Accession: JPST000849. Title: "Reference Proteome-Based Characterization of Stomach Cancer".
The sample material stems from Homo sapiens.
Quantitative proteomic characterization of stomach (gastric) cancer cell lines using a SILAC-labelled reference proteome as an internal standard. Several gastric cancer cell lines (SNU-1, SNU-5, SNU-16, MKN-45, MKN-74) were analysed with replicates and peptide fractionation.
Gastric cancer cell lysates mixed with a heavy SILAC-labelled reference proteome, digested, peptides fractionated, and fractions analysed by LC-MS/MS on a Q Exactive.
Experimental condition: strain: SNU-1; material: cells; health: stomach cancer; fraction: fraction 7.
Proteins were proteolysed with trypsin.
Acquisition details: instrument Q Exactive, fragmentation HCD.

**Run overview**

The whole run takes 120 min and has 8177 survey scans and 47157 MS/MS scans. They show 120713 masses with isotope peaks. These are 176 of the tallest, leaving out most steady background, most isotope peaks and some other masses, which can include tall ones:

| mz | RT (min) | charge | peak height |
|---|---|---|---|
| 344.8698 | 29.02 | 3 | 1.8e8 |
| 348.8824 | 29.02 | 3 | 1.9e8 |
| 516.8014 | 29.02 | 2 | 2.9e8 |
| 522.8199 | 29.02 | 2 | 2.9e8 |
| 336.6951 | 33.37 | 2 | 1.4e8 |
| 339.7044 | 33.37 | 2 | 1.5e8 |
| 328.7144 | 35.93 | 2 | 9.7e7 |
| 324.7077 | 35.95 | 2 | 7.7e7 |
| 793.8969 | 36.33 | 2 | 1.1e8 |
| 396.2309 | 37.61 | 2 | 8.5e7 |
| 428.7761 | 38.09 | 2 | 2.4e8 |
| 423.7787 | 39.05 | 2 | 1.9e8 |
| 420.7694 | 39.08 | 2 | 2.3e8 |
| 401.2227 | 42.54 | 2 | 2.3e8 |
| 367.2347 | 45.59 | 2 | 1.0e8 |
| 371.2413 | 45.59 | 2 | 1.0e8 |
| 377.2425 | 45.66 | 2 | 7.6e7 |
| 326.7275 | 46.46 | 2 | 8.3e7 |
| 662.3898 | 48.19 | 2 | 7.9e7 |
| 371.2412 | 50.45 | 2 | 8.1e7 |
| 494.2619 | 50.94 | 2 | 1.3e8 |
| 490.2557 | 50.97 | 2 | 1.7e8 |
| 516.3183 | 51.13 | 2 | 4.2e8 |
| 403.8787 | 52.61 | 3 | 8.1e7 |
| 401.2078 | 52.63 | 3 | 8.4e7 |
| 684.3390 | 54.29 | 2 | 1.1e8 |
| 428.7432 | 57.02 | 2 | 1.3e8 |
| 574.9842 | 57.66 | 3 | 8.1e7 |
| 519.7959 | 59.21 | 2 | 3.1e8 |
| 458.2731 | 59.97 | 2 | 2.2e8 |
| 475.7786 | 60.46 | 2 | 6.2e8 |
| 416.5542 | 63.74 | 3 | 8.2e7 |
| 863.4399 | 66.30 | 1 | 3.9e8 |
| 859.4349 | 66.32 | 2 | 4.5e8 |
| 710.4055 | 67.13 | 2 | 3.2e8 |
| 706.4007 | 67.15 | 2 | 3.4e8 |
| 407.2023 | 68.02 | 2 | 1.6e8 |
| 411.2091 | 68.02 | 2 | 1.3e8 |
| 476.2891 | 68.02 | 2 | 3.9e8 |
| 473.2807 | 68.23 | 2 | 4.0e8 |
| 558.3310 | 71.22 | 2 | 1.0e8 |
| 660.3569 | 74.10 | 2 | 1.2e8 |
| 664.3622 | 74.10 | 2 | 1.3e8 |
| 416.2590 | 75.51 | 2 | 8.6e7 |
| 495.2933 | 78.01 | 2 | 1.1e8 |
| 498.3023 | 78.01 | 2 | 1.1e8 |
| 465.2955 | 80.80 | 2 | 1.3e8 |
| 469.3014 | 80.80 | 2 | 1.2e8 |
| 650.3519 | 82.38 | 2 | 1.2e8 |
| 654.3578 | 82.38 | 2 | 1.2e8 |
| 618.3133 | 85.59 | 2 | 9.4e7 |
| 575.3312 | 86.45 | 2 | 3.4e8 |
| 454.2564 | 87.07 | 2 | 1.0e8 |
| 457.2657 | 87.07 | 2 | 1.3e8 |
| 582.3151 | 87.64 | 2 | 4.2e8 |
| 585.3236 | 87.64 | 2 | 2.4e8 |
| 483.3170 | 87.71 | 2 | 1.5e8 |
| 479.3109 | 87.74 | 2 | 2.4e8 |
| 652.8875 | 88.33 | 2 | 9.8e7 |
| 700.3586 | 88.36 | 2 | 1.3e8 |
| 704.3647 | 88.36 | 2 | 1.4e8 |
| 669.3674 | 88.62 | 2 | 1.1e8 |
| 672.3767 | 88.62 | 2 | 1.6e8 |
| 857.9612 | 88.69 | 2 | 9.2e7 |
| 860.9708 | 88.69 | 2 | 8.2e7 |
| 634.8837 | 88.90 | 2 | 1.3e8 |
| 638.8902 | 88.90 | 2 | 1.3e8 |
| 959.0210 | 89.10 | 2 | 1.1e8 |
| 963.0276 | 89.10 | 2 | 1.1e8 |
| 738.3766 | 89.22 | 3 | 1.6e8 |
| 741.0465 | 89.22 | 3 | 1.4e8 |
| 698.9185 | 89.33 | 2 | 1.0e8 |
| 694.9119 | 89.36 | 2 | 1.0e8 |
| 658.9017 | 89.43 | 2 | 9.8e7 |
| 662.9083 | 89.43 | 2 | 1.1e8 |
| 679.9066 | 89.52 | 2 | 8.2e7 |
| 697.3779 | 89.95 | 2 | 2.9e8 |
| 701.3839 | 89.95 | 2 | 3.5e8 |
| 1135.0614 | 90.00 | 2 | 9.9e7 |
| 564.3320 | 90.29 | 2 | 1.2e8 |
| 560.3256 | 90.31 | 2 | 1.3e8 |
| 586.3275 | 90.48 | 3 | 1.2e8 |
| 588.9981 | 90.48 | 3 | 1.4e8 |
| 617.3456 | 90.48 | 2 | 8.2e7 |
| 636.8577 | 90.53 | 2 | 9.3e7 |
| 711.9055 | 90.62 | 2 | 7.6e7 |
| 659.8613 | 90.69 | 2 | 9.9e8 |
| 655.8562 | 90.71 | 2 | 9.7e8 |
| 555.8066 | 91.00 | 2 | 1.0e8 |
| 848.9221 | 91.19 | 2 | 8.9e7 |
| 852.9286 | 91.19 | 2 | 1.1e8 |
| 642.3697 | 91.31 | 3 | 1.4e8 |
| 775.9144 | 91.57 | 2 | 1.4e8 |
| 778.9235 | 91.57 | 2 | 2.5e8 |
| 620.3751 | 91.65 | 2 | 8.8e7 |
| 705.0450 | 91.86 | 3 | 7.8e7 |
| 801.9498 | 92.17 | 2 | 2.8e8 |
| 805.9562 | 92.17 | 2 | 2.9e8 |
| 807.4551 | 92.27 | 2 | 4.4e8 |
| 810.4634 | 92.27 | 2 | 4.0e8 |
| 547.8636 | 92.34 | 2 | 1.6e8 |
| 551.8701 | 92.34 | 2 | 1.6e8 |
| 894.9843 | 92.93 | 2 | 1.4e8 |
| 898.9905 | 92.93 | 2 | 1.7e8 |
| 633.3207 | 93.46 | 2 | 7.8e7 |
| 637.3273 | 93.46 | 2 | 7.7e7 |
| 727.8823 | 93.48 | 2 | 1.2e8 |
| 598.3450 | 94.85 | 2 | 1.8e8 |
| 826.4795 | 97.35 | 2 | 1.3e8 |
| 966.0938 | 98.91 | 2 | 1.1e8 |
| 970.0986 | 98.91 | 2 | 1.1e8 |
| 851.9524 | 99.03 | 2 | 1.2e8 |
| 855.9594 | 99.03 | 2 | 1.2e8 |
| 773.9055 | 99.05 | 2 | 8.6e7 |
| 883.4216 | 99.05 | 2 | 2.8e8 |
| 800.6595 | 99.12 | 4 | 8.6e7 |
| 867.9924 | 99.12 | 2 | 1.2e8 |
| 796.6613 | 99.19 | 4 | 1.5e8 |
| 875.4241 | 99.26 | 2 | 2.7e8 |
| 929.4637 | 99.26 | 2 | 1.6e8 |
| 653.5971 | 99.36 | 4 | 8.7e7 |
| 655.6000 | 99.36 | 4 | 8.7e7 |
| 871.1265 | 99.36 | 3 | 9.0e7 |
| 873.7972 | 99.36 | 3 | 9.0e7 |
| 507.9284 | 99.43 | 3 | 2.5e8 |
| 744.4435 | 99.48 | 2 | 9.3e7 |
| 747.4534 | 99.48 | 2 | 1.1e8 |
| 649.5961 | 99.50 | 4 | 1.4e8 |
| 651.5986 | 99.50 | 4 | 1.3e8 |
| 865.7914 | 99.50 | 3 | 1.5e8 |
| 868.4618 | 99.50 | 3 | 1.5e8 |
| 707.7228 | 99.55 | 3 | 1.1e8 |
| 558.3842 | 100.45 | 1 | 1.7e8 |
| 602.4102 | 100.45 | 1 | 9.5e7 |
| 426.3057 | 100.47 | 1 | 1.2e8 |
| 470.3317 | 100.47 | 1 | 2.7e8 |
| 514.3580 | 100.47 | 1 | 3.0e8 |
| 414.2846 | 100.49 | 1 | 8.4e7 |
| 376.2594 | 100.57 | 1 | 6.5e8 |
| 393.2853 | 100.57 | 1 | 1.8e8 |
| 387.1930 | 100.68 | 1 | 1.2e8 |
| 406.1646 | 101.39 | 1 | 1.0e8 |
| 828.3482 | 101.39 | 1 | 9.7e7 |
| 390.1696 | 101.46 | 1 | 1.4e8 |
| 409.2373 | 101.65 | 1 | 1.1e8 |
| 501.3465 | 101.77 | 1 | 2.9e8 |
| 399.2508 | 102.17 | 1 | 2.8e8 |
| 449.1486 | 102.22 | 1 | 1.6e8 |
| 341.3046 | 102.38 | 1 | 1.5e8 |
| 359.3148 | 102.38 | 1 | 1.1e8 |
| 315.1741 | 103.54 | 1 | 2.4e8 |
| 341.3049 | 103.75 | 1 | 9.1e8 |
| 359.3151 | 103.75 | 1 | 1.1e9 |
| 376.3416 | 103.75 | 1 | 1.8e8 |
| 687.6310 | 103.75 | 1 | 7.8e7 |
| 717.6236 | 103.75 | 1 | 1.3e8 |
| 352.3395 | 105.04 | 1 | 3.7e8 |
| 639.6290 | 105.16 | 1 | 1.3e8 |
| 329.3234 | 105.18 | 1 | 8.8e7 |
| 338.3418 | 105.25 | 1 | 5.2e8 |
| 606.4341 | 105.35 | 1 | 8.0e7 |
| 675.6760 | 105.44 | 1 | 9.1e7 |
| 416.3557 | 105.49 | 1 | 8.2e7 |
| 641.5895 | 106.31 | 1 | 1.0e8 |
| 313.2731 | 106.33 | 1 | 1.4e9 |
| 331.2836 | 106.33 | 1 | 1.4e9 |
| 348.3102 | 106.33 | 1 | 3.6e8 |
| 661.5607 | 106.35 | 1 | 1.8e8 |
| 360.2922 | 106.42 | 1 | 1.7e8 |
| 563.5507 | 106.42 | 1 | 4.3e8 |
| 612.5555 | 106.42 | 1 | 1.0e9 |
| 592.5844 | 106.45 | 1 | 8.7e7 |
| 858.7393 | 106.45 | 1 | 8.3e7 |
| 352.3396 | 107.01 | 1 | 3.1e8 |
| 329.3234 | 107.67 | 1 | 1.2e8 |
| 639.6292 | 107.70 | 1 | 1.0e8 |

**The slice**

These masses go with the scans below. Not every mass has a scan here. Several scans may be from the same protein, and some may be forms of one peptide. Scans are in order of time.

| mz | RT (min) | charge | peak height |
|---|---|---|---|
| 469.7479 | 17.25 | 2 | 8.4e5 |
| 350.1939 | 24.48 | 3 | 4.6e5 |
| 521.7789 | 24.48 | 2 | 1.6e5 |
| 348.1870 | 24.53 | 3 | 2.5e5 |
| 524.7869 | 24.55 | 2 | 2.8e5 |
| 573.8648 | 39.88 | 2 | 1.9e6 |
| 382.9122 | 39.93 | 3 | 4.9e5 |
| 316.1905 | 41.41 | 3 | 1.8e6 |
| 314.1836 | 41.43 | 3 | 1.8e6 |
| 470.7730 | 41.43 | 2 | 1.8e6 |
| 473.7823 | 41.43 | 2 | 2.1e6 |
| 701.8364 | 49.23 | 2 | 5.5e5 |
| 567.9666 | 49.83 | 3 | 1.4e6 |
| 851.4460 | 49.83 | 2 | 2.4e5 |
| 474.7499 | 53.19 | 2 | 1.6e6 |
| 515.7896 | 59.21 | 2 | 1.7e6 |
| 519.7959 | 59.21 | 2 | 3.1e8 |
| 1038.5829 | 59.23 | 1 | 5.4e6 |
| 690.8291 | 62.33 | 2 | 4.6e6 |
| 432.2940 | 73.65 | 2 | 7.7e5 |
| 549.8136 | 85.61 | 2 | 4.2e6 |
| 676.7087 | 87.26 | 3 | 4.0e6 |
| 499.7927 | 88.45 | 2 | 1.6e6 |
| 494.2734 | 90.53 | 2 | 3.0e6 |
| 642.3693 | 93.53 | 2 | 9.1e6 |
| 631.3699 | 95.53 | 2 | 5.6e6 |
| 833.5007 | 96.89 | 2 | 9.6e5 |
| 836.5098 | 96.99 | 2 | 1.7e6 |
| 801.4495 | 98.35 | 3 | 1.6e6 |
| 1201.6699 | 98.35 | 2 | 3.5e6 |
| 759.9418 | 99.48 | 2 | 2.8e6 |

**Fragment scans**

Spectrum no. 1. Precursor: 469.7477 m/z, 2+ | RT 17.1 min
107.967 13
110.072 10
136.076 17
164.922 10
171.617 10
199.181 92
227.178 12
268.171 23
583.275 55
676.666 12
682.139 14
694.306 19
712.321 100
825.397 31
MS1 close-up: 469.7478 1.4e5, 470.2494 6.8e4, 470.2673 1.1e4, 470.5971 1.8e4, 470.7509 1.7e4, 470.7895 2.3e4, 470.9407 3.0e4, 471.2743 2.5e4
Proposed peptides:
* LLEGEESR(+6.02) 99%
Source protein: Keratin, type II cytoskeletal 8 (KRT8, P05787) (or a close relative)
Fragment ions:
268.171  y2+
583.275  y5+
712.321  y6+
825.397  y7+
227.178  b2+
694.306  y6-H2O+
199.181  a2+

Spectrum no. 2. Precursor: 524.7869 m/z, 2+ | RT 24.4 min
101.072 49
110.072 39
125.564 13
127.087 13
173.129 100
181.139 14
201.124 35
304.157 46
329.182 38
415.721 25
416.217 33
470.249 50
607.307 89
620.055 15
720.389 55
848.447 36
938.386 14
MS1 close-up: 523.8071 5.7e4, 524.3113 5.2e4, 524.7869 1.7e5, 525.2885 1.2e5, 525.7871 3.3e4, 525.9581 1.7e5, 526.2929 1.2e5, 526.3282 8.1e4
Proposed peptides:
* SIQIHGTMR(+6.02) 99%
Source protein: Extended synaptotagmin-2 (ESYT2, A0FGR8)
Fragment ions:
181.139  y1+
470.249  y4+
607.307  y5+
304.157  y5++
720.389  y6+
848.447  y7+
201.124  b2+
329.182  b3+
415.721  y7-H2O++
416.217  y7-NH3++
173.129  a2+
101.072  imm(Q)
110.072  imm(H)

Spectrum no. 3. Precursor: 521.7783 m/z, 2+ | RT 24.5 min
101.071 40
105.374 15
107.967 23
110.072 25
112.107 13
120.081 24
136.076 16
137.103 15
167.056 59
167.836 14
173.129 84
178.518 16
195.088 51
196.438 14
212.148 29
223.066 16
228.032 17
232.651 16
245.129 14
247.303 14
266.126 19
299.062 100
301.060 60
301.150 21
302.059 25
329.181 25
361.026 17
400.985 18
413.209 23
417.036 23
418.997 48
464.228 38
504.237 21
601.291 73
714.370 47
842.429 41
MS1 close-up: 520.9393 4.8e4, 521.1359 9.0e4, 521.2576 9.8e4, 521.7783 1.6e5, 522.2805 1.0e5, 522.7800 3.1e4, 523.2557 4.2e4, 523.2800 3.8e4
Relative to scan 2, this peptide measures about 6.02 Da lighter. The peaks in common include scan 2's b3+. Shifted by that mass, divided by the ion's charge: scan 2's y4+ to 464.228, y5+ to 601.291, y5++ to 301.150, y6+ to 714.370, y7+ to 842.429.
Proposed peptides:
* SIQIHGTMR 98%
Source protein: Extended synaptotagmin-2 (ESYT2, A0FGR8)
Fragment ions:
464.228  y4+
601.291  y5+
301.150  y5++
714.370  y6+
842.429  y7+
329.181  b3+
413.209  y7-NH3++
173.129  a2+
101.071  imm(Q)
110.072  imm(H)

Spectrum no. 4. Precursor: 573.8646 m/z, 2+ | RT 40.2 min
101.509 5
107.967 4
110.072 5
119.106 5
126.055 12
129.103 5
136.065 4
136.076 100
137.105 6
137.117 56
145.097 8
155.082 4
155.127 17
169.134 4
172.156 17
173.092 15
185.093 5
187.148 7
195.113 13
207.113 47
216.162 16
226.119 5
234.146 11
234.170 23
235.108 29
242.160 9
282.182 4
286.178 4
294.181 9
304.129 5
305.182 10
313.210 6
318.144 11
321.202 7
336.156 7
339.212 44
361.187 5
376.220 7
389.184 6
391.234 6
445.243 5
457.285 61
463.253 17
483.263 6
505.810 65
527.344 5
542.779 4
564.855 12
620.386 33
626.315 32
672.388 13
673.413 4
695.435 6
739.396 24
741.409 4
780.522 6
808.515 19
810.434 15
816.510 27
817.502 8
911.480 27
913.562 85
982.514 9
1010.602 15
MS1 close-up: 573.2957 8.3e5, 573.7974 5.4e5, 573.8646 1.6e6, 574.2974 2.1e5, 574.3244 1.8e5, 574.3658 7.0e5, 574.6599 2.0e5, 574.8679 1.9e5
Proposed peptides:
* K(+8.01)PPPVPALPSK(+8.01) 99%
Source protein: E3 ubiquitin/ISG15 ligase TRIM25 (TRIM25, Q14258)
Fragment ions:
155.127  y1+
242.160  y2+
339.212  y3+
620.386  y6+
816.510  y8+
913.562  y9+
457.285  y9++
505.810  y10++
234.170  b2+
527.344  b5+
695.435  b7+
808.515  b8+
137.117  y1-H2O+
321.202  y3-H2O+
216.162  b2-H2O+
313.210  b3-H2O+
780.522  a8+
564.855  precursor-H2O++
185.093  int PS
195.113  int PP
282.182  int PAL
294.181  int PPV
391.234  int PPPV

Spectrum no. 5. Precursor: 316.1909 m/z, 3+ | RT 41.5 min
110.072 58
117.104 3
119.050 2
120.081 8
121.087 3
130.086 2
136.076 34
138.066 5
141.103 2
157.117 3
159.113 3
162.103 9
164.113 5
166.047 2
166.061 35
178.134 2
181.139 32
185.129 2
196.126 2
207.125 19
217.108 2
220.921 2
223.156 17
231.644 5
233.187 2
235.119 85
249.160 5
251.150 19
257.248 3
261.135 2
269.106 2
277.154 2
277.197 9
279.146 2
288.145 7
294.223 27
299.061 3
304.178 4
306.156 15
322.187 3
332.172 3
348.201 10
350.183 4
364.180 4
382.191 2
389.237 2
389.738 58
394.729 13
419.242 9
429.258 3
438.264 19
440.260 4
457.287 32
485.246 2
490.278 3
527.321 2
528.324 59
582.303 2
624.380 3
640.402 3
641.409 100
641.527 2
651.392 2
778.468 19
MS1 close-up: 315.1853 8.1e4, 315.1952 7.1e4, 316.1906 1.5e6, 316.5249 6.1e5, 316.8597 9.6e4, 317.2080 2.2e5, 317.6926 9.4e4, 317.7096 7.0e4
Proposed peptides:
* APHLAYLR(+6.02) 99%
Source protein: Acetyl-CoA acetyltransferase, cytosolic (ACAT2, Q9BWD1)
Fragment ions:
181.139  y1+
294.223  y2+
457.287  y3+
528.324  y4+
641.409  y5+
778.468  y6+
389.738  y6++
438.264  y7++
306.156  b3+
419.242  b4+
490.278  b5+
164.113  y1-NH3+
277.197  y2-NH3+
440.260  y3-NH3+
624.380  y5-NH3+
288.145  b3-H2O+
141.103  a2+
185.129  int LA
207.125  int PH-CO
223.156  int HL-CO
235.119  int PH
249.160  int YL-CO
251.150  int HL
277.154  int YL
322.187  int HLA
348.201  int PHL
582.303  int PHLAY
110.072  imm(H)
136.076  imm(Y)

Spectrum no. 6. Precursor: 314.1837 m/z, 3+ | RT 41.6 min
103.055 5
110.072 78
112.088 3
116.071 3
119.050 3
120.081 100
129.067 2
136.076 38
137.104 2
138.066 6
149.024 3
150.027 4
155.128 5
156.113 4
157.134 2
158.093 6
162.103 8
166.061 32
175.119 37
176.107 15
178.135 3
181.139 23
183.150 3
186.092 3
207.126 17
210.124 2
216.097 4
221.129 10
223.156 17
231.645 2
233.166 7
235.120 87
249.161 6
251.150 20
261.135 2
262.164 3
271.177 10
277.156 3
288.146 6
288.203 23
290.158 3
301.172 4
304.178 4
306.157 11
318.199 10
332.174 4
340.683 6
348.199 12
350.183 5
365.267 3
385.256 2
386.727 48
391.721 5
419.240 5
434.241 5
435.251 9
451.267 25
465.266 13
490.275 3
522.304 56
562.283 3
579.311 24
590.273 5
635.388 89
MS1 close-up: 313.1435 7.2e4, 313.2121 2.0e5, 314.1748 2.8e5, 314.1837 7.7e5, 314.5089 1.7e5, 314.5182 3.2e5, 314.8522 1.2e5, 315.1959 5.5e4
Relative to scan 5, the neutral mass is about 6.02 Da lighter. The peaks in common include that scan's b3+, b4+ and b5+. Shifted by that mass: that scan's y1+ to 175.119, y2+ to 288.203, y3+ to 451.267, y4+ to 522.304, y5+ to 635.388.
Proposed peptides:
* APHLAYLR 99%
Source protein: Acetyl-CoA acetyltransferase, cytosolic (ACAT2, Q9BWD1)
Fragment ions:
175.119  y1+
288.203  y2+
451.267  y3+
522.304  y4+
635.388  y5+
318.199  y5++
386.727  y6++
435.251  y7++
306.157  b3+
419.240  b4+
210.124  b4++
490.275  b5+
158.093  y1-NH3+
271.177  y2-NH3+
434.241  y3-NH3+
288.146  b3-H2O+
207.126  int PH-CO
223.156  int HL-CO
235.120  int PH
249.161  int YL-CO
251.150  int HL
277.156  int YL
110.072  imm(H)
112.088  imm(R-NH3)
136.076  imm(Y)

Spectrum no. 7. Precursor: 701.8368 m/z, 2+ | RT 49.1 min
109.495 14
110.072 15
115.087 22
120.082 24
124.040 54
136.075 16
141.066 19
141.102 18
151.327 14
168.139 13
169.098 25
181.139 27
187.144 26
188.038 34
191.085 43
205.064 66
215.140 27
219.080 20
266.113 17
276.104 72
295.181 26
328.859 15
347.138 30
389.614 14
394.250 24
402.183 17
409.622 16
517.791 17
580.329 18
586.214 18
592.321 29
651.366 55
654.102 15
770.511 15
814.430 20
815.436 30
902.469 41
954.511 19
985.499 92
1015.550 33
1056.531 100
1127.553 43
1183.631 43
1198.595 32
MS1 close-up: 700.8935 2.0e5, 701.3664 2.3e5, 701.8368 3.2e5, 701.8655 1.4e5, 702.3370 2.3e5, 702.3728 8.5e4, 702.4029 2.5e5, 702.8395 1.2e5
Proposed peptides:
* GM(+15.99)AAAGNYAWVNR(+6.02) 99%
Source protein: RNA-splicing ligase RtcB homolog (RTCB, Q9Y3I0)
Fragment ions:
181.139  y1+
295.181  y2+
394.250  y3+
580.329  y4+
651.366  y5+
814.430  y6+
985.499  y8+
1056.531  y9+
1127.553  y10+
1198.595  y11+
205.064  b2+
276.104  b3+
347.138  b4+
141.066  b2-CH4SO+
191.085  int M(+15.99)A-CO
219.080  int M(+15.99)A
136.075  imm(Y)

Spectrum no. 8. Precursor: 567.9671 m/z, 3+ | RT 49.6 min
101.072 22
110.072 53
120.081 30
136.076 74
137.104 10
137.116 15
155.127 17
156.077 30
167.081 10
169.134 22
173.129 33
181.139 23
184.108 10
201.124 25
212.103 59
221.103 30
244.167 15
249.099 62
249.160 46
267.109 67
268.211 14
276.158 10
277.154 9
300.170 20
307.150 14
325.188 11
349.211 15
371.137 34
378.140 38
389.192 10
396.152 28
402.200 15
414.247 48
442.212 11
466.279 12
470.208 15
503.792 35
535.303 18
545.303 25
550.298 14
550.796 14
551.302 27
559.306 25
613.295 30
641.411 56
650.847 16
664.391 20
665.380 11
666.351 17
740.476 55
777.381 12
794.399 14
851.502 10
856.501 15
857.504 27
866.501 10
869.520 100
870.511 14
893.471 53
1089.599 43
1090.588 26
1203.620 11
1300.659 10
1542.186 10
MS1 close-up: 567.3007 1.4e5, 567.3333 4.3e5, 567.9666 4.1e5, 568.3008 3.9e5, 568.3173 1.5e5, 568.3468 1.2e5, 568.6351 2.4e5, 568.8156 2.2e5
Proposed peptides:
* ISSNPNPVVQMSVGHK(+8.01) 99%
Source protein: Extended synaptotagmin-2 (ESYT2, A0FGR8)
Fragment ions:
155.127  y1+
349.211  y3+
535.303  y5+
666.351  y6+
794.399  y7+
893.471  y8+
1089.599  y10+
545.303  y10++
1203.620  y11+
650.847  y12++
201.124  b2+
402.200  b4+
613.295  b6+
137.116  y1-H2O+
777.381  y7-NH3+
389.192  y7-NH3++
173.129  a2+
101.072  imm(Q)
110.072  imm(H)

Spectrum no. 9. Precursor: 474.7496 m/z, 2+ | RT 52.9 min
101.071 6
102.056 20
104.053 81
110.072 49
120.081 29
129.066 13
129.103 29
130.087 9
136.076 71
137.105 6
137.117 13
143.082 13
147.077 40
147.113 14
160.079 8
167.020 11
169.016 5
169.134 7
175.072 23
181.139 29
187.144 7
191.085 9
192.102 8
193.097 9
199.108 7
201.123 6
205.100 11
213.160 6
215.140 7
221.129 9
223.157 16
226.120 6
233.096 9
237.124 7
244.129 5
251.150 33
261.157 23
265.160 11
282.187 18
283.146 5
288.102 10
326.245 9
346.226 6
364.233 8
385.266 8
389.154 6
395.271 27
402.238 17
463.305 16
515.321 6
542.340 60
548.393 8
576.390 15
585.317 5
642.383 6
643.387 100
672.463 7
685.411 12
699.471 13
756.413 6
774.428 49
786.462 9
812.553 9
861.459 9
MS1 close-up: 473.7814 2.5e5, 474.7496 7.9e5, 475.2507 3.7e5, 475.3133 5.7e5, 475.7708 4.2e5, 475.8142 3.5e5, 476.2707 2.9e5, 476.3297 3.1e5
Proposed peptides:
* SSMTFLTR(+6.02) 99%
Source protein: RNA-splicing ligase RtcB homolog (RTCB, Q9Y3I0)
Fragment ions:
181.139  y1+
282.187  y2+
395.271  y3+
542.340  y4+
643.387  y5+
774.428  y6+
861.459  y7+
175.072  b2+
265.160  y2-NH3+
756.413  y6-H2O+
288.102  b3-H2O+
147.077  a2+
187.144  int LT-CO
205.100  int MT-CO
215.140  int LT
233.096  int MT
104.053  imm(M)
120.081  imm(F)

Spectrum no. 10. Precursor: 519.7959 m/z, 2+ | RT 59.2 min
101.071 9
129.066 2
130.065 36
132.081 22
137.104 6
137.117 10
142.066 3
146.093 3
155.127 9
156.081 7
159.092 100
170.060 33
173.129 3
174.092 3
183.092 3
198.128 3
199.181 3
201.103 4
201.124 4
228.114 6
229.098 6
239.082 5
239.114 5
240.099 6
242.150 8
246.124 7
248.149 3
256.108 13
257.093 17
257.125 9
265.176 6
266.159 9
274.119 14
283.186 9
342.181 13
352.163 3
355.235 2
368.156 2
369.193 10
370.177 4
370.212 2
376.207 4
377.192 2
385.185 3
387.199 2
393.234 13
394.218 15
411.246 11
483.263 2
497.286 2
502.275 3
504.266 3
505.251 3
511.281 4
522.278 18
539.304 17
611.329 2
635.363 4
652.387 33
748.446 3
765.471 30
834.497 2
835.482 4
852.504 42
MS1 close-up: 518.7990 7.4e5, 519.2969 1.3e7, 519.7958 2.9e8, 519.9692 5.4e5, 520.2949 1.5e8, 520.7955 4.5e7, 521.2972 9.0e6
Proposed peptides:
* WSLLQQQK(+8.01) 99%
Source protein: Keratin, type II cytoskeletal 8 (KRT8, P05787) (or a close relative)
Fragment ions:
155.127  y1+
283.186  y2+
411.246  y3+
539.304  y4+
652.387  y5+
765.471  y6+
852.504  y7+
274.119  b2+
137.117  y1-H2O+
265.176  y2-H2O+
266.159  y2-NH3+
393.234  y3-H2O+
394.218  y3-NH3+
522.278  y4-NH3+
635.363  y5-NH3+
748.446  y6-NH3+
834.497  y7-H2O+
835.482  y7-NH3+
256.108  b2-H2O+
369.193  b3-H2O+
246.124  a2+
511.281  precursor-NH3++
173.129  int SL-CO
201.124  int SL
242.150  int LQ
257.125  int QQ
355.235  int LLQ
370.212  int LQQ
385.185  int QQQ
101.071  imm(Q)
159.092  imm(W)

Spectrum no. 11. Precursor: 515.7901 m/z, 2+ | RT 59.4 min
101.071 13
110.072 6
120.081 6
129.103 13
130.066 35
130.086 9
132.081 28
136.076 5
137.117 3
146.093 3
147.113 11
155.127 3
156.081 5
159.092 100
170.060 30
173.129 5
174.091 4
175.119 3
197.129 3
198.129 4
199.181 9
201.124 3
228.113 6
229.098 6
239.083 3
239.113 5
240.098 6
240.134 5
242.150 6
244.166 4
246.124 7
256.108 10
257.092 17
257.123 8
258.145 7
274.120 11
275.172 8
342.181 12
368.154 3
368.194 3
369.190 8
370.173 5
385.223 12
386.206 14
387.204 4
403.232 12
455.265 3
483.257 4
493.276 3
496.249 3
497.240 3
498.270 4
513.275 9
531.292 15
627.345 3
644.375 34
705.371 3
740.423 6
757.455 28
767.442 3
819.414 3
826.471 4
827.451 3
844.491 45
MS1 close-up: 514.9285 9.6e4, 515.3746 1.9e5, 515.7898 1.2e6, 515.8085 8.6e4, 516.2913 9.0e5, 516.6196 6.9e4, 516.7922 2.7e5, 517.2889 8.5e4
Relative to scan 10, this peptide measures about 8.01 Da lighter. Recurring here: that scan's b2+. Moved by the same mass: that scan's y1+ to 147.113, y2+ to 275.172, y3+ to 403.232, y4+ to 531.292, y5+ to 644.375.
Proposed peptides:
* WSLLQQQK 99%
Source protein: Keratin, type II cytoskeletal 8 (KRT8, P05787) (or a close relative)
Fragment ions:
147.113  y1+
275.172  y2+
403.232  y3+
531.292  y4+
644.375  y5+
757.455  y6+
844.491  y7+
274.120  b2+
387.204  b3+
129.103  y1-H2O+
130.086  y1-NH3+
258.145  y2-NH3+
385.223  y3-H2O+
386.206  y3-NH3+
627.345  y5-NH3+
826.471  y7-H2O+
256.108  b2-H2O+
369.190  b3-H2O+
246.124  a2+
173.129  int SL-CO
201.124  int SL
242.150  int LQ
257.123  int QQ
498.270  int LQQQ
101.071  imm(Q)
159.092  imm(W)

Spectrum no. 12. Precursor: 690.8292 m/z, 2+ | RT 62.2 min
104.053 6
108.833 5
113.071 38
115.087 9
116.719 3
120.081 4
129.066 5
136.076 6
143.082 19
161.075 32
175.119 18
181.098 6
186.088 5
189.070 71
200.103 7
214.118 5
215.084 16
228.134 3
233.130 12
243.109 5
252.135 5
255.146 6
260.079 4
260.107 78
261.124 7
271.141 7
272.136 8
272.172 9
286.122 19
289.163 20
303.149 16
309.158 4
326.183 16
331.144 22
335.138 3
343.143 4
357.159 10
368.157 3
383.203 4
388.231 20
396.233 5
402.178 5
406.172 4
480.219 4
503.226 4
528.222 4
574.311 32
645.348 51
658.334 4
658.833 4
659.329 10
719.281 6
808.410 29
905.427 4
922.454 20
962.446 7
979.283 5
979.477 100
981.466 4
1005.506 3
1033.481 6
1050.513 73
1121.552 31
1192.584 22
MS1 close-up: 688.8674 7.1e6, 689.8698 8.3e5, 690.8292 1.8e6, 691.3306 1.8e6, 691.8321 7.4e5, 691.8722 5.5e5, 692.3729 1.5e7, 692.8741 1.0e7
Proposed peptides:
* GMAAAGNYAWVNR 99%
Source protein: RNA-splicing ligase RtcB homolog (RTCB, Q9Y3I0)
Fragment ions:
175.119  y1+
289.163  y2+
388.231  y3+
574.311  y4+
645.348  y5+
808.410  y6+
922.454  y7+
979.477  y8+
1050.513  y9+
1121.552  y10+
1192.584  y11+
189.070  b2+
260.107  b3+
331.144  b4+
402.178  b5+
272.136  y2-NH3+
905.427  y7-NH3+
962.446  y8-NH3+
1033.481  y9-NH3+
719.281  b8-NH3+
161.075  a2+
303.149  a4+
115.087  int AA-CO
129.066  int AG
143.082  int AA
200.103  int AAG
214.118  int VN
243.109  int AGN
271.141  int AAAG
335.138  int GNY
406.172  int AGNY
104.053  imm(M)
136.076  imm(Y)

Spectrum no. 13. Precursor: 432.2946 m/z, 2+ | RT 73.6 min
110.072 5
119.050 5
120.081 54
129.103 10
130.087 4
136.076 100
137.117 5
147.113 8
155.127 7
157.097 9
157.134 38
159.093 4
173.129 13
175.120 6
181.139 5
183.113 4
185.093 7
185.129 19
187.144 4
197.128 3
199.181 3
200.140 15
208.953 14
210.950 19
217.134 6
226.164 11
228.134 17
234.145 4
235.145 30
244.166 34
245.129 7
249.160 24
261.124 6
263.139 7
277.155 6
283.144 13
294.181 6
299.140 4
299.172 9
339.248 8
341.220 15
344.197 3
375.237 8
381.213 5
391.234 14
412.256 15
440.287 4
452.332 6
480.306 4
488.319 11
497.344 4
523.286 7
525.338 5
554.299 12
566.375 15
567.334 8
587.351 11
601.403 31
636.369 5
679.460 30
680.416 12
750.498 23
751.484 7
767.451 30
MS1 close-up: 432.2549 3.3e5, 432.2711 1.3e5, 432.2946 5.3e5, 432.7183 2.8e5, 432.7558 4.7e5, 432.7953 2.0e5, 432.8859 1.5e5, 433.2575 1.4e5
Proposed peptides:
* LAINLLAK(+8.01) 99%
Source protein: Epidermal growth factor receptor kinase substrate 8-like protein 2 (EPS8L2, Q9H6S3)
Fragment ions:
155.127  y1+
226.164  y2+
339.248  y3+
452.332  y4+
566.375  y5+
679.460  y6+
750.498  y7+
185.129  b2+
412.256  b4+
525.338  b5+
137.117  y1-H2O+
157.134  a2+
497.344  a5+
299.172  int AIN
341.220  int INL

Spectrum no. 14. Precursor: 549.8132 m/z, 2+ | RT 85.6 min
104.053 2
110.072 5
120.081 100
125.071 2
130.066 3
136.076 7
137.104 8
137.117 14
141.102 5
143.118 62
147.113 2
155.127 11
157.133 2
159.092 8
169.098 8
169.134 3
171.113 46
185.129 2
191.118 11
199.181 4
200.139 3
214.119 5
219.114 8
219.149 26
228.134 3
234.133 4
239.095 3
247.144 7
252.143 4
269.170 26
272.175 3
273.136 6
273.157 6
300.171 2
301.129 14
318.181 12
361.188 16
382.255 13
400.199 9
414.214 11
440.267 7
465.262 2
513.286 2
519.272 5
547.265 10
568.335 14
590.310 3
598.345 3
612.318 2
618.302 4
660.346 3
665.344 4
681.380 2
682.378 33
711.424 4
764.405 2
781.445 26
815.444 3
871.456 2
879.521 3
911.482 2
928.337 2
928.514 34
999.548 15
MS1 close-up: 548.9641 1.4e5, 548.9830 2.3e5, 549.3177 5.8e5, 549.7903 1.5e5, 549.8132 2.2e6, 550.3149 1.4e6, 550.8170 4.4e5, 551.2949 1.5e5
Proposed peptides:
* VAFVNWINK(+8.01) 99%
Source protein: Plastin-1 (PLS1, Q14651)
Fragment ions:
155.127  y1+
269.170  y2+
382.255  y3+
568.335  y4+
682.378  y5+
781.445  y6+
928.514  y7+
999.548  y8+
171.113  b2+
318.181  b3+
137.117  y1-H2O+
252.143  y2-NH3+
665.344  y5-NH3+
911.482  y7-NH3+
300.171  b3-H2O+
513.286  b5-H2O+
143.118  a2+
191.118  int AF-CO
200.139  int IN-CO
214.119  int VN
219.114  int AF
219.149  int FV-CO
228.134  int IN
247.144  int FV
273.136  int NW-CO
301.129  int NW
361.188  int FVN
400.199  int VNW
414.214  int NWI
547.265  int FVNW
120.081  imm(F)
159.092  imm(W)

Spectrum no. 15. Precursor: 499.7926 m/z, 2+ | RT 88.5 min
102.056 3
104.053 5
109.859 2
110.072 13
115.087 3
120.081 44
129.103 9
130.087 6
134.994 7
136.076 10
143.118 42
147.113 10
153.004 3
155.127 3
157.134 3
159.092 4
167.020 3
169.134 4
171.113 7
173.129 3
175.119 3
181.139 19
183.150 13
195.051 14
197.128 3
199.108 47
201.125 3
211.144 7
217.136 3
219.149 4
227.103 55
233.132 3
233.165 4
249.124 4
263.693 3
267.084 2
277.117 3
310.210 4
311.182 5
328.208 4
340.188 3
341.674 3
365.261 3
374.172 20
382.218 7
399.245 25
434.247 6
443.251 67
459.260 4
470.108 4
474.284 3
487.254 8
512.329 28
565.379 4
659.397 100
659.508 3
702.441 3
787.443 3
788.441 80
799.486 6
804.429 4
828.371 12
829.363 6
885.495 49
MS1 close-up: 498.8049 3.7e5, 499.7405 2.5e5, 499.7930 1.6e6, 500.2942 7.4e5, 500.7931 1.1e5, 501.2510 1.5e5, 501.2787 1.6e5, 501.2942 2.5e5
Proposed peptides:
* IPEFIAFR(+6.02) 99%
Source protein: N-alpha-acetyltransferase 25, NatB auxiliary subunit (NAA25, Q14CX7)
Fragment ions:
181.139  y1+
328.208  y2+
399.245  y3+
512.329  y4+
659.397  y5+
788.441  y6+
885.495  y7+
443.251  y7++
211.144  b2+
340.188  b3+
487.254  b4+
311.182  y2-NH3+
382.218  y3-NH3+
434.247  y7-H2O++
183.150  a2+
459.260  a4+
199.108  int PE-CO
227.103  int PE
249.124  int EF-CO
277.117  int EF
374.172  int PEF
102.056  imm(E)
120.081  imm(F)

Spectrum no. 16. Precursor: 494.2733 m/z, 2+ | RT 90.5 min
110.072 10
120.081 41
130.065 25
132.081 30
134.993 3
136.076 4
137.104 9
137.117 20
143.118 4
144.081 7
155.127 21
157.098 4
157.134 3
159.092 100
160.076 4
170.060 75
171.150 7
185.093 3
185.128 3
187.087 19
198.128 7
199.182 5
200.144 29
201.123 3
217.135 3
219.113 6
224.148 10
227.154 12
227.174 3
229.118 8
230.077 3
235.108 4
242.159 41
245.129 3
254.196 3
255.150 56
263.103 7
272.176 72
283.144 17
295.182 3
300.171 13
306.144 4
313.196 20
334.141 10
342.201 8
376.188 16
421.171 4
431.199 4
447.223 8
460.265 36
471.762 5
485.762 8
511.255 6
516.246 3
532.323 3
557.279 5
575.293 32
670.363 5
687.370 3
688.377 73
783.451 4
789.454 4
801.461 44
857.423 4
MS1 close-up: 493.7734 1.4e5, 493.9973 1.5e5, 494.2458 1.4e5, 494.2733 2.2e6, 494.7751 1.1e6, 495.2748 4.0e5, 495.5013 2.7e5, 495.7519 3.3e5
Proposed peptides:
* WLLDFASK(+8.01) 99%
Source protein: Long-chain-fatty-acid--CoA ligase 1 (ACSL1, P33121)
Fragment ions:
155.127  y1+
242.159  y2+
313.196  y3+
460.265  y4+
575.293  y5+
688.377  y6+
801.461  y7+
300.171  b2+
137.117  y1-H2O+
224.148  y2-H2O+
295.182  y3-H2O+
557.279  y5-H2O+
670.363  y6-H2O+
783.451  y7-H2O+
272.176  a2+
485.762  precursor-NH3++
199.182  int LL-CO
201.123  int LD-CO
219.113  int FA
227.174  int LL
229.118  int LD
235.108  int DF-CO
263.103  int DF
306.144  int FAS
334.141  int DFA
342.201  int LLD
376.188  int LDF
421.171  int DFAS
447.223  int LDFA
120.081  imm(F)
159.092  imm(W)

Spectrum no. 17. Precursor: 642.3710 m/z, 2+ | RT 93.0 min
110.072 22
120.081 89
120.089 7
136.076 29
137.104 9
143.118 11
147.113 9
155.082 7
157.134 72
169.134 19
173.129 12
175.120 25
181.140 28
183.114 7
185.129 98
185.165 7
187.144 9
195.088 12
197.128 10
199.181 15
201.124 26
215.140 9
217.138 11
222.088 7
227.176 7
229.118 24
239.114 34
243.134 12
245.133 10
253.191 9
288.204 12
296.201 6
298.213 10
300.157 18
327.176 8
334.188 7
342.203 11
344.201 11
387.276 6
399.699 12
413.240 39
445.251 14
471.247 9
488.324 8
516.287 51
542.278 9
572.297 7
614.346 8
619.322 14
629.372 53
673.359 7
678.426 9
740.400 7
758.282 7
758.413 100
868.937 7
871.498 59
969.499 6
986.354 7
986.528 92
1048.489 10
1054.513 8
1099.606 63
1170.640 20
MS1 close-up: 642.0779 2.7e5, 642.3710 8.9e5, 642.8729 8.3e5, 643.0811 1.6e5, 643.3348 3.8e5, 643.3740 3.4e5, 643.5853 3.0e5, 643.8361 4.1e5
Proposed peptides:
* LALDIEIATYR(+6.02) 85%
* LALDLEIATYR(+6.02) 10%
I/L variants: identical fragment masses.
Source protein: Keratin, type II cytoskeletal 8 (KRT8, P05787) (or a close relative)
Fragment ions for the leading candidate:
181.140  y1+
344.201  y2+
445.251  y3+
516.287  y4+
629.372  y5+
758.413  y6+
871.498  y7+
986.528  y8+
1099.606  y9+
1170.640  y10+
185.129  b2+
298.213  b3+
413.240  b4+
327.176  y2-NH3+
740.400  y6-H2O+
969.499  y8-NH3+
157.134  a2+
201.124  int LD-CO
215.140  int IE-CO
229.118  int LD
243.134  int IE
300.157  int ALD
342.203  int LDI
471.247  int LDIE
136.076  imm(Y)

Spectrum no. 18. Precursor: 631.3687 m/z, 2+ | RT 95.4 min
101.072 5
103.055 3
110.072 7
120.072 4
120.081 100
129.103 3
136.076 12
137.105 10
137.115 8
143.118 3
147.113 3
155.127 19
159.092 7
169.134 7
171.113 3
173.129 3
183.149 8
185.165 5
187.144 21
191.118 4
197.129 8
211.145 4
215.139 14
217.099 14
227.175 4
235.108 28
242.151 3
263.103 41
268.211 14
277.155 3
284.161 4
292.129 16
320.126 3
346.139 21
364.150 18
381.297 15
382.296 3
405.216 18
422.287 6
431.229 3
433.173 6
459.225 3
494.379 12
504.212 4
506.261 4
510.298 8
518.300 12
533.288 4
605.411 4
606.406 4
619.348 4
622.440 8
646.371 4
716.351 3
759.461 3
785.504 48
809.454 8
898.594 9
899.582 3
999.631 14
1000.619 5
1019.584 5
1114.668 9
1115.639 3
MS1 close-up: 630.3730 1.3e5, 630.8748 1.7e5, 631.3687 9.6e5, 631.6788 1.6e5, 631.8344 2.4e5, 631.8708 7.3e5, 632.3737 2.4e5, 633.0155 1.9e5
Proposed peptides:
* FDTIYQILLK(+8.01) 99%
Source protein: E3 ubiquitin/ISG15 ligase TRIM25 (TRIM25, Q14258)
Fragment ions:
155.127  y1+
268.211  y2+
381.297  y3+
494.379  y4+
622.440  y5+
785.504  y6+
898.594  y7+
999.631  y8+
1114.668  y9+
263.103  b2+
364.150  b3+
137.115  y1-H2O+
605.411  y5-NH3+
346.139  b3-H2O+
459.225  b4-H2O+
235.108  a2+
187.144  int TI-CO
197.129  int TI-H2O
215.139  int TI
227.175  int IL
242.151  int QI
277.155  int IY
292.129  int YQ
405.216  int IYQ
506.261  int TIYQ
518.300  int IYQI
101.072  imm(Q)
120.081  imm(F)
136.076  imm(Y)

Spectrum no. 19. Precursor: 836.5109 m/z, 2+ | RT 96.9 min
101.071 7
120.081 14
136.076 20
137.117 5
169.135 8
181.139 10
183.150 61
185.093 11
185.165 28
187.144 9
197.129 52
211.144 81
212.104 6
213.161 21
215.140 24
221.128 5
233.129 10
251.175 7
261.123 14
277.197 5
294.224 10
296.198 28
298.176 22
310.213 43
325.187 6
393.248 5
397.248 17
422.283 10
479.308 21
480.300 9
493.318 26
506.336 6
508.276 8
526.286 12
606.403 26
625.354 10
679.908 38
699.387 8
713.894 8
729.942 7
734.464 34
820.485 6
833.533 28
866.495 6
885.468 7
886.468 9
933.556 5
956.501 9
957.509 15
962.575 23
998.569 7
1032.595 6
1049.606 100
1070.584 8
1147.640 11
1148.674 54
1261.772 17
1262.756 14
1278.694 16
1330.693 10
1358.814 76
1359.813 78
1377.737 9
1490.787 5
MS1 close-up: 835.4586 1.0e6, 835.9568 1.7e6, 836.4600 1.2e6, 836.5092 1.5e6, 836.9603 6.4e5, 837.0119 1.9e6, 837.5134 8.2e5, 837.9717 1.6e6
Proposed peptides:
* ITVPLVSEVQIAQLR(+6.02) 99%
Source protein: Extended synaptotagmin-2 (ESYT2, A0FGR8)
Fragment ions:
181.139  y1+
294.224  y2+
422.283  y3+
493.318  y4+
606.403  y5+
734.464  y6+
833.533  y7+
962.575  y8+
1049.606  y9+
1148.674  y10+
1358.814  y12+
679.908  y12++
215.140  b2+
277.197  y2-NH3+
197.129  b2-H2O+
296.198  b3-H2O+
393.248  b4-H2O+
506.336  b5-H2O+
187.144  a2+
183.150  int PL-CO
185.165  int LV-CO
211.144  int PL
213.161  int LV
298.176  int TVP
310.213  int VPL
397.248  int PLVS
526.286  int PLVSE
625.354  int PLVSEV
101.071  imm(Q)
1359.813  y12+ iso1

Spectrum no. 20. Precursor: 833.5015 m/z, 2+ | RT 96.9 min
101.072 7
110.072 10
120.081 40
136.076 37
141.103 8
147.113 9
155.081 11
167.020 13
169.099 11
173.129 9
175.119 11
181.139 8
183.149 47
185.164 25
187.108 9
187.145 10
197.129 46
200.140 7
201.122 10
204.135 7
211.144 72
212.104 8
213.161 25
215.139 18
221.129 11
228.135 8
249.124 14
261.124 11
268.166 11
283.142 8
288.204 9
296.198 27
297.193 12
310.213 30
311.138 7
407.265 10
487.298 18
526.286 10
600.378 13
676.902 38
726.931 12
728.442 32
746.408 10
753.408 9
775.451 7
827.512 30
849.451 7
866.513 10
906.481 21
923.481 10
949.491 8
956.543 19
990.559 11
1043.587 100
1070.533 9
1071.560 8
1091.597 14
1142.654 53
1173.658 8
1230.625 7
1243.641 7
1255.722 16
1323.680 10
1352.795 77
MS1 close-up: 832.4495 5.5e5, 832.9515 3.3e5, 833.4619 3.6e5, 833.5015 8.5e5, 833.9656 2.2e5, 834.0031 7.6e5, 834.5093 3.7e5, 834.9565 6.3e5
Relative to scan 19, the neutral mass is about 6.02 Da lighter. Recurring here: scan 19's b2+. Shifted by that mass: that scan's y1+ to 175.119, y2+ to 288.204, y4+ to 487.298, y5+ to 600.378, y6+ to 728.442.
Proposed peptides:
* ITVPLVSEVQIAQLR 99%
Source protein: Extended synaptotagmin-2 (ESYT2, A0FGR8)
Fragment ions:
175.119  y1+
288.204  y2+
487.298  y4+
600.378  y5+
728.442  y6+
827.512  y7+
956.543  y8+
1043.587  y9+
1142.654  y10+
1352.795  y12+
676.902  y12++
215.139  b2+
197.129  b2-H2O+
296.198  b3-H2O+
187.145  a2+
169.099  int VS-H2O
173.129  int TV-CO
183.149  int PL-CO
185.164  int LV-CO
187.108  int VS
200.140  int VQ-CO
201.122  int TV
211.144  int PL
213.161  int LV
228.135  int VQ
310.213  int VPL
526.286  int PLVSE
101.072  imm(Q)

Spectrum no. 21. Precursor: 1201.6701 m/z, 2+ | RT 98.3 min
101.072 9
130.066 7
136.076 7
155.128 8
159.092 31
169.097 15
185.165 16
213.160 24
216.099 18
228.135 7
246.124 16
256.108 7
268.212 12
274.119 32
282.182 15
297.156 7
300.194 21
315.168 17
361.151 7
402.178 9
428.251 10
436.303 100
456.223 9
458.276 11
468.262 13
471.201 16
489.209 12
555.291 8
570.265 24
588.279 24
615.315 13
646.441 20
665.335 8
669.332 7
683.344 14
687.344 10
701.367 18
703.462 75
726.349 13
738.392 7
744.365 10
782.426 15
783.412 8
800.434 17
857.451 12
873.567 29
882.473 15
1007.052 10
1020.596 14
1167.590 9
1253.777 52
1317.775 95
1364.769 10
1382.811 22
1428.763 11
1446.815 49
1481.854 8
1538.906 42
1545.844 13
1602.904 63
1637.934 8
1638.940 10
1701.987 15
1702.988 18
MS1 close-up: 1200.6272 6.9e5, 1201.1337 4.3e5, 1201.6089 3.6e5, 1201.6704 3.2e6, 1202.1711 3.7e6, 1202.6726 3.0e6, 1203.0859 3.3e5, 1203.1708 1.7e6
Proposed peptides:
* IVSWSQVGVEPSIM(+15.99)GIGPIPAIK(+8.01) 99%
Source protein: Acetyl-CoA acetyltransferase, cytosolic (ACAT2, Q9BWD1)
Fragment ions:
155.128  y1+
268.212  y2+
436.303  y4+
646.441  y6+
703.462  y7+
873.567  y9+
1020.596  y10+
1317.775  y13+
1446.815  y14+
1602.904  y16+
1701.987  y17+
213.160  b2+
300.194  b3+
701.367  b6+
800.434  b7+
857.451  b8+
1253.777  y13-CH4SO+
1382.811  y14-CH4SO+
1538.906  y16-CH4SO+
282.182  b3-H2O+
468.262  b4-H2O+
555.291  b5-H2O+
782.426  b7-H2O+
783.412  b7-NH3+
185.165  a2+
169.097  int PA
216.099  int SQ
228.135  int QV
246.124  int SW-CO
256.108  int SW-H2O
274.119  int SW
297.156  int SQV-H2O
315.168  int SQV
361.151  int SWS
402.178  int WSQ
489.209  int SWSQ
615.315  int PSIM(+15.99)GI
101.072  imm(Q)
159.092  imm(W)
1702.988  y17+ iso1

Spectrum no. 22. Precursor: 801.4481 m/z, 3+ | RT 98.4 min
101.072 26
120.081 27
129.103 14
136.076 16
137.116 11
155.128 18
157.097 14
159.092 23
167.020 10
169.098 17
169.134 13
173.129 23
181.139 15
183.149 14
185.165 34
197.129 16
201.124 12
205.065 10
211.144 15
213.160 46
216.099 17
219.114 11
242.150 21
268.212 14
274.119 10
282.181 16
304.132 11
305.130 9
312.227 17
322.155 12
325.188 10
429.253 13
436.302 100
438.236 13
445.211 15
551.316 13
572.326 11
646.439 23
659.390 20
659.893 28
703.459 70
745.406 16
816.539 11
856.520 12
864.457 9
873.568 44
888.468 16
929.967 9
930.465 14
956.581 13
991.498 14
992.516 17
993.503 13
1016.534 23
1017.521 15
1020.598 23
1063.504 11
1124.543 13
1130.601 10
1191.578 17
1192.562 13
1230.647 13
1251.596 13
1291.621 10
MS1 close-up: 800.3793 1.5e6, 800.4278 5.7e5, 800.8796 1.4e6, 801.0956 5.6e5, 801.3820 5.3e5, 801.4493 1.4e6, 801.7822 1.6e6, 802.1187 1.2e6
The same neutral mass as scan 21, at another charge and at about the same time. The peaks in common include that scan's b2+, y1+, y2+, y4+, y6+, y7+, y9+ and y10+.
Proposed peptides:
* IVSWSQVGVEPSIM(+15.99)GIGPIPAIK(+8.01) 90%
Source protein: Acetyl-CoA acetyltransferase, cytosolic (ACAT2, Q9BWD1)
Fragment ions:
155.128  y1+
268.212  y2+
436.302  y4+
646.439  y6+
703.459  y7+
816.539  y8+
873.568  y9+
1020.598  y10+
659.390  y13++
213.160  b2+
137.116  y1-H2O+
282.181  b3-H2O+
185.165  a2+
325.188  int GIGP
445.211  int PSIM(+15.99)
101.072  imm(Q)
159.092  imm(W)
659.893  y13++ iso1

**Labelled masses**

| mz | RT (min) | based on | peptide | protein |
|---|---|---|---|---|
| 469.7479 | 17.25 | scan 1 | LLEGEESR(+6.02) | KRT8 (or a close relative) |
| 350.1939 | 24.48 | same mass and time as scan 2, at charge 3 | SIQIHGTMR(+6.02) | ESYT2 |
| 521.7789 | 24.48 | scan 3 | SIQIHGTMR | ESYT2 |
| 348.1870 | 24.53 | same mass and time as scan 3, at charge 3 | SIQIHGTMR | ESYT2 |
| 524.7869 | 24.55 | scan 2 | SIQIHGTMR(+6.02) | ESYT2 |
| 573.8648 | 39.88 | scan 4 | K(+8.01)PPPVPALPSK(+8.01) | TRIM25 |
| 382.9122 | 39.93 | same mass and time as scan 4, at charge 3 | K(+8.01)PPPVPALPSK(+8.01) | TRIM25 |
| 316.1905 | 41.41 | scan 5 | APHLAYLR(+6.02) | ACAT2 |
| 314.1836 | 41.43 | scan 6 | APHLAYLR | ACAT2 |
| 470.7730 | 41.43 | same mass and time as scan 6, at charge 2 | APHLAYLR | ACAT2 |
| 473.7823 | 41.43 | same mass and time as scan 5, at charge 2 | APHLAYLR(+6.02) | ACAT2 |
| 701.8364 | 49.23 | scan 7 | GM(+15.99)AAAGNYAWVNR(+6.02) | RTCB |
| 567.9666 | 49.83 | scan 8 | ISSNPNPVVQMSVGHK(+8.01) | ESYT2 |
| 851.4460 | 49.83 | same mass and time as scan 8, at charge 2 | ISSNPNPVVQMSVGHK(+8.01) | ESYT2 |
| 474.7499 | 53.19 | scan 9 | SSMTFLTR(+6.02) | RTCB |
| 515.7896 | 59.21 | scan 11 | WSLLQQQK | KRT8 (or a close relative) |
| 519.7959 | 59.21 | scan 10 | WSLLQQQK(+8.01) | KRT8 (or a close relative) |
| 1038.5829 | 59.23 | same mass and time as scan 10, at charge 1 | WSLLQQQK(+8.01) | KRT8 (or a close relative) |
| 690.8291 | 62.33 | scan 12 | GMAAAGNYAWVNR | RTCB |
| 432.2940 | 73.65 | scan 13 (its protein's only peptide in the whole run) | LAINLLAK(+8.01) | EPS8L2 (rests on one peptide) |
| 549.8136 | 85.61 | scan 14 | VAFVNWINK(+8.01) | PLS1 |
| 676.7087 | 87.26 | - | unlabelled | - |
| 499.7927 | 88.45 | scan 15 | IPEFIAFR(+6.02) | NAA25 |
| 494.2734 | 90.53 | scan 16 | WLLDFASK(+8.01) | ACSL1 |
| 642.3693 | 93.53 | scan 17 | LALDIEIATYR(+6.02) | KRT8 (or a close relative) |
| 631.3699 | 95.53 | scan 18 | FDTIYQILLK(+8.01) | TRIM25 |
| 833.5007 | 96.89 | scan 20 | ITVPLVSEVQIAQLR | ESYT2 |
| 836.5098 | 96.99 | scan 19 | ITVPLVSEVQIAQLR(+6.02) | ESYT2 |
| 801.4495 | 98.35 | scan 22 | IVSWSQVGVEPSIM(+15.99)GIGPIPAIK(+8.01) | ACAT2 |
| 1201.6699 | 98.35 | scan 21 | IVSWSQVGVEPSIM(+15.99)GIGPIPAIK(+8.01) | ACAT2 |
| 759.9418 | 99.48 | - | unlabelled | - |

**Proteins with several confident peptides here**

- Scans 1, 10, 11 and 17: 3 peptides of Keratin, type II cytoskeletal 8 (KRT8, P05787). These scans cover residues 123-130, 382-392 and 394-401 of its 483 residues. 2 of the peptides could also come from a close relative.
- Scans 2, 3, 8, 19 and 20: 3 peptides of Extended synaptotagmin-2 (ESYT2, A0FGR8). These scans cover residues 293-301, 365-379 and 554-569 of its 921 residues.
- Scans 4 and 18: 2 peptides of E3 ubiquitin/ISG15 ligase TRIM25 (TRIM25, Q14258). These scans cover residues 274-283 and 392-402 of its 630 residues.
- Scans 5, 6, 21 and 22: 2 peptides of Acetyl-CoA acetyltransferase, cytosolic (ACAT2, Q9BWD1). These scans cover residues 125-132 and 280-302 of its 397 residues.
- Scans 7, 9 and 12: 2 peptides of RNA-splicing ligase RtcB homolog (RTCB, Q9Y3I0). These scans cover residues 309-329 of its 505 residues.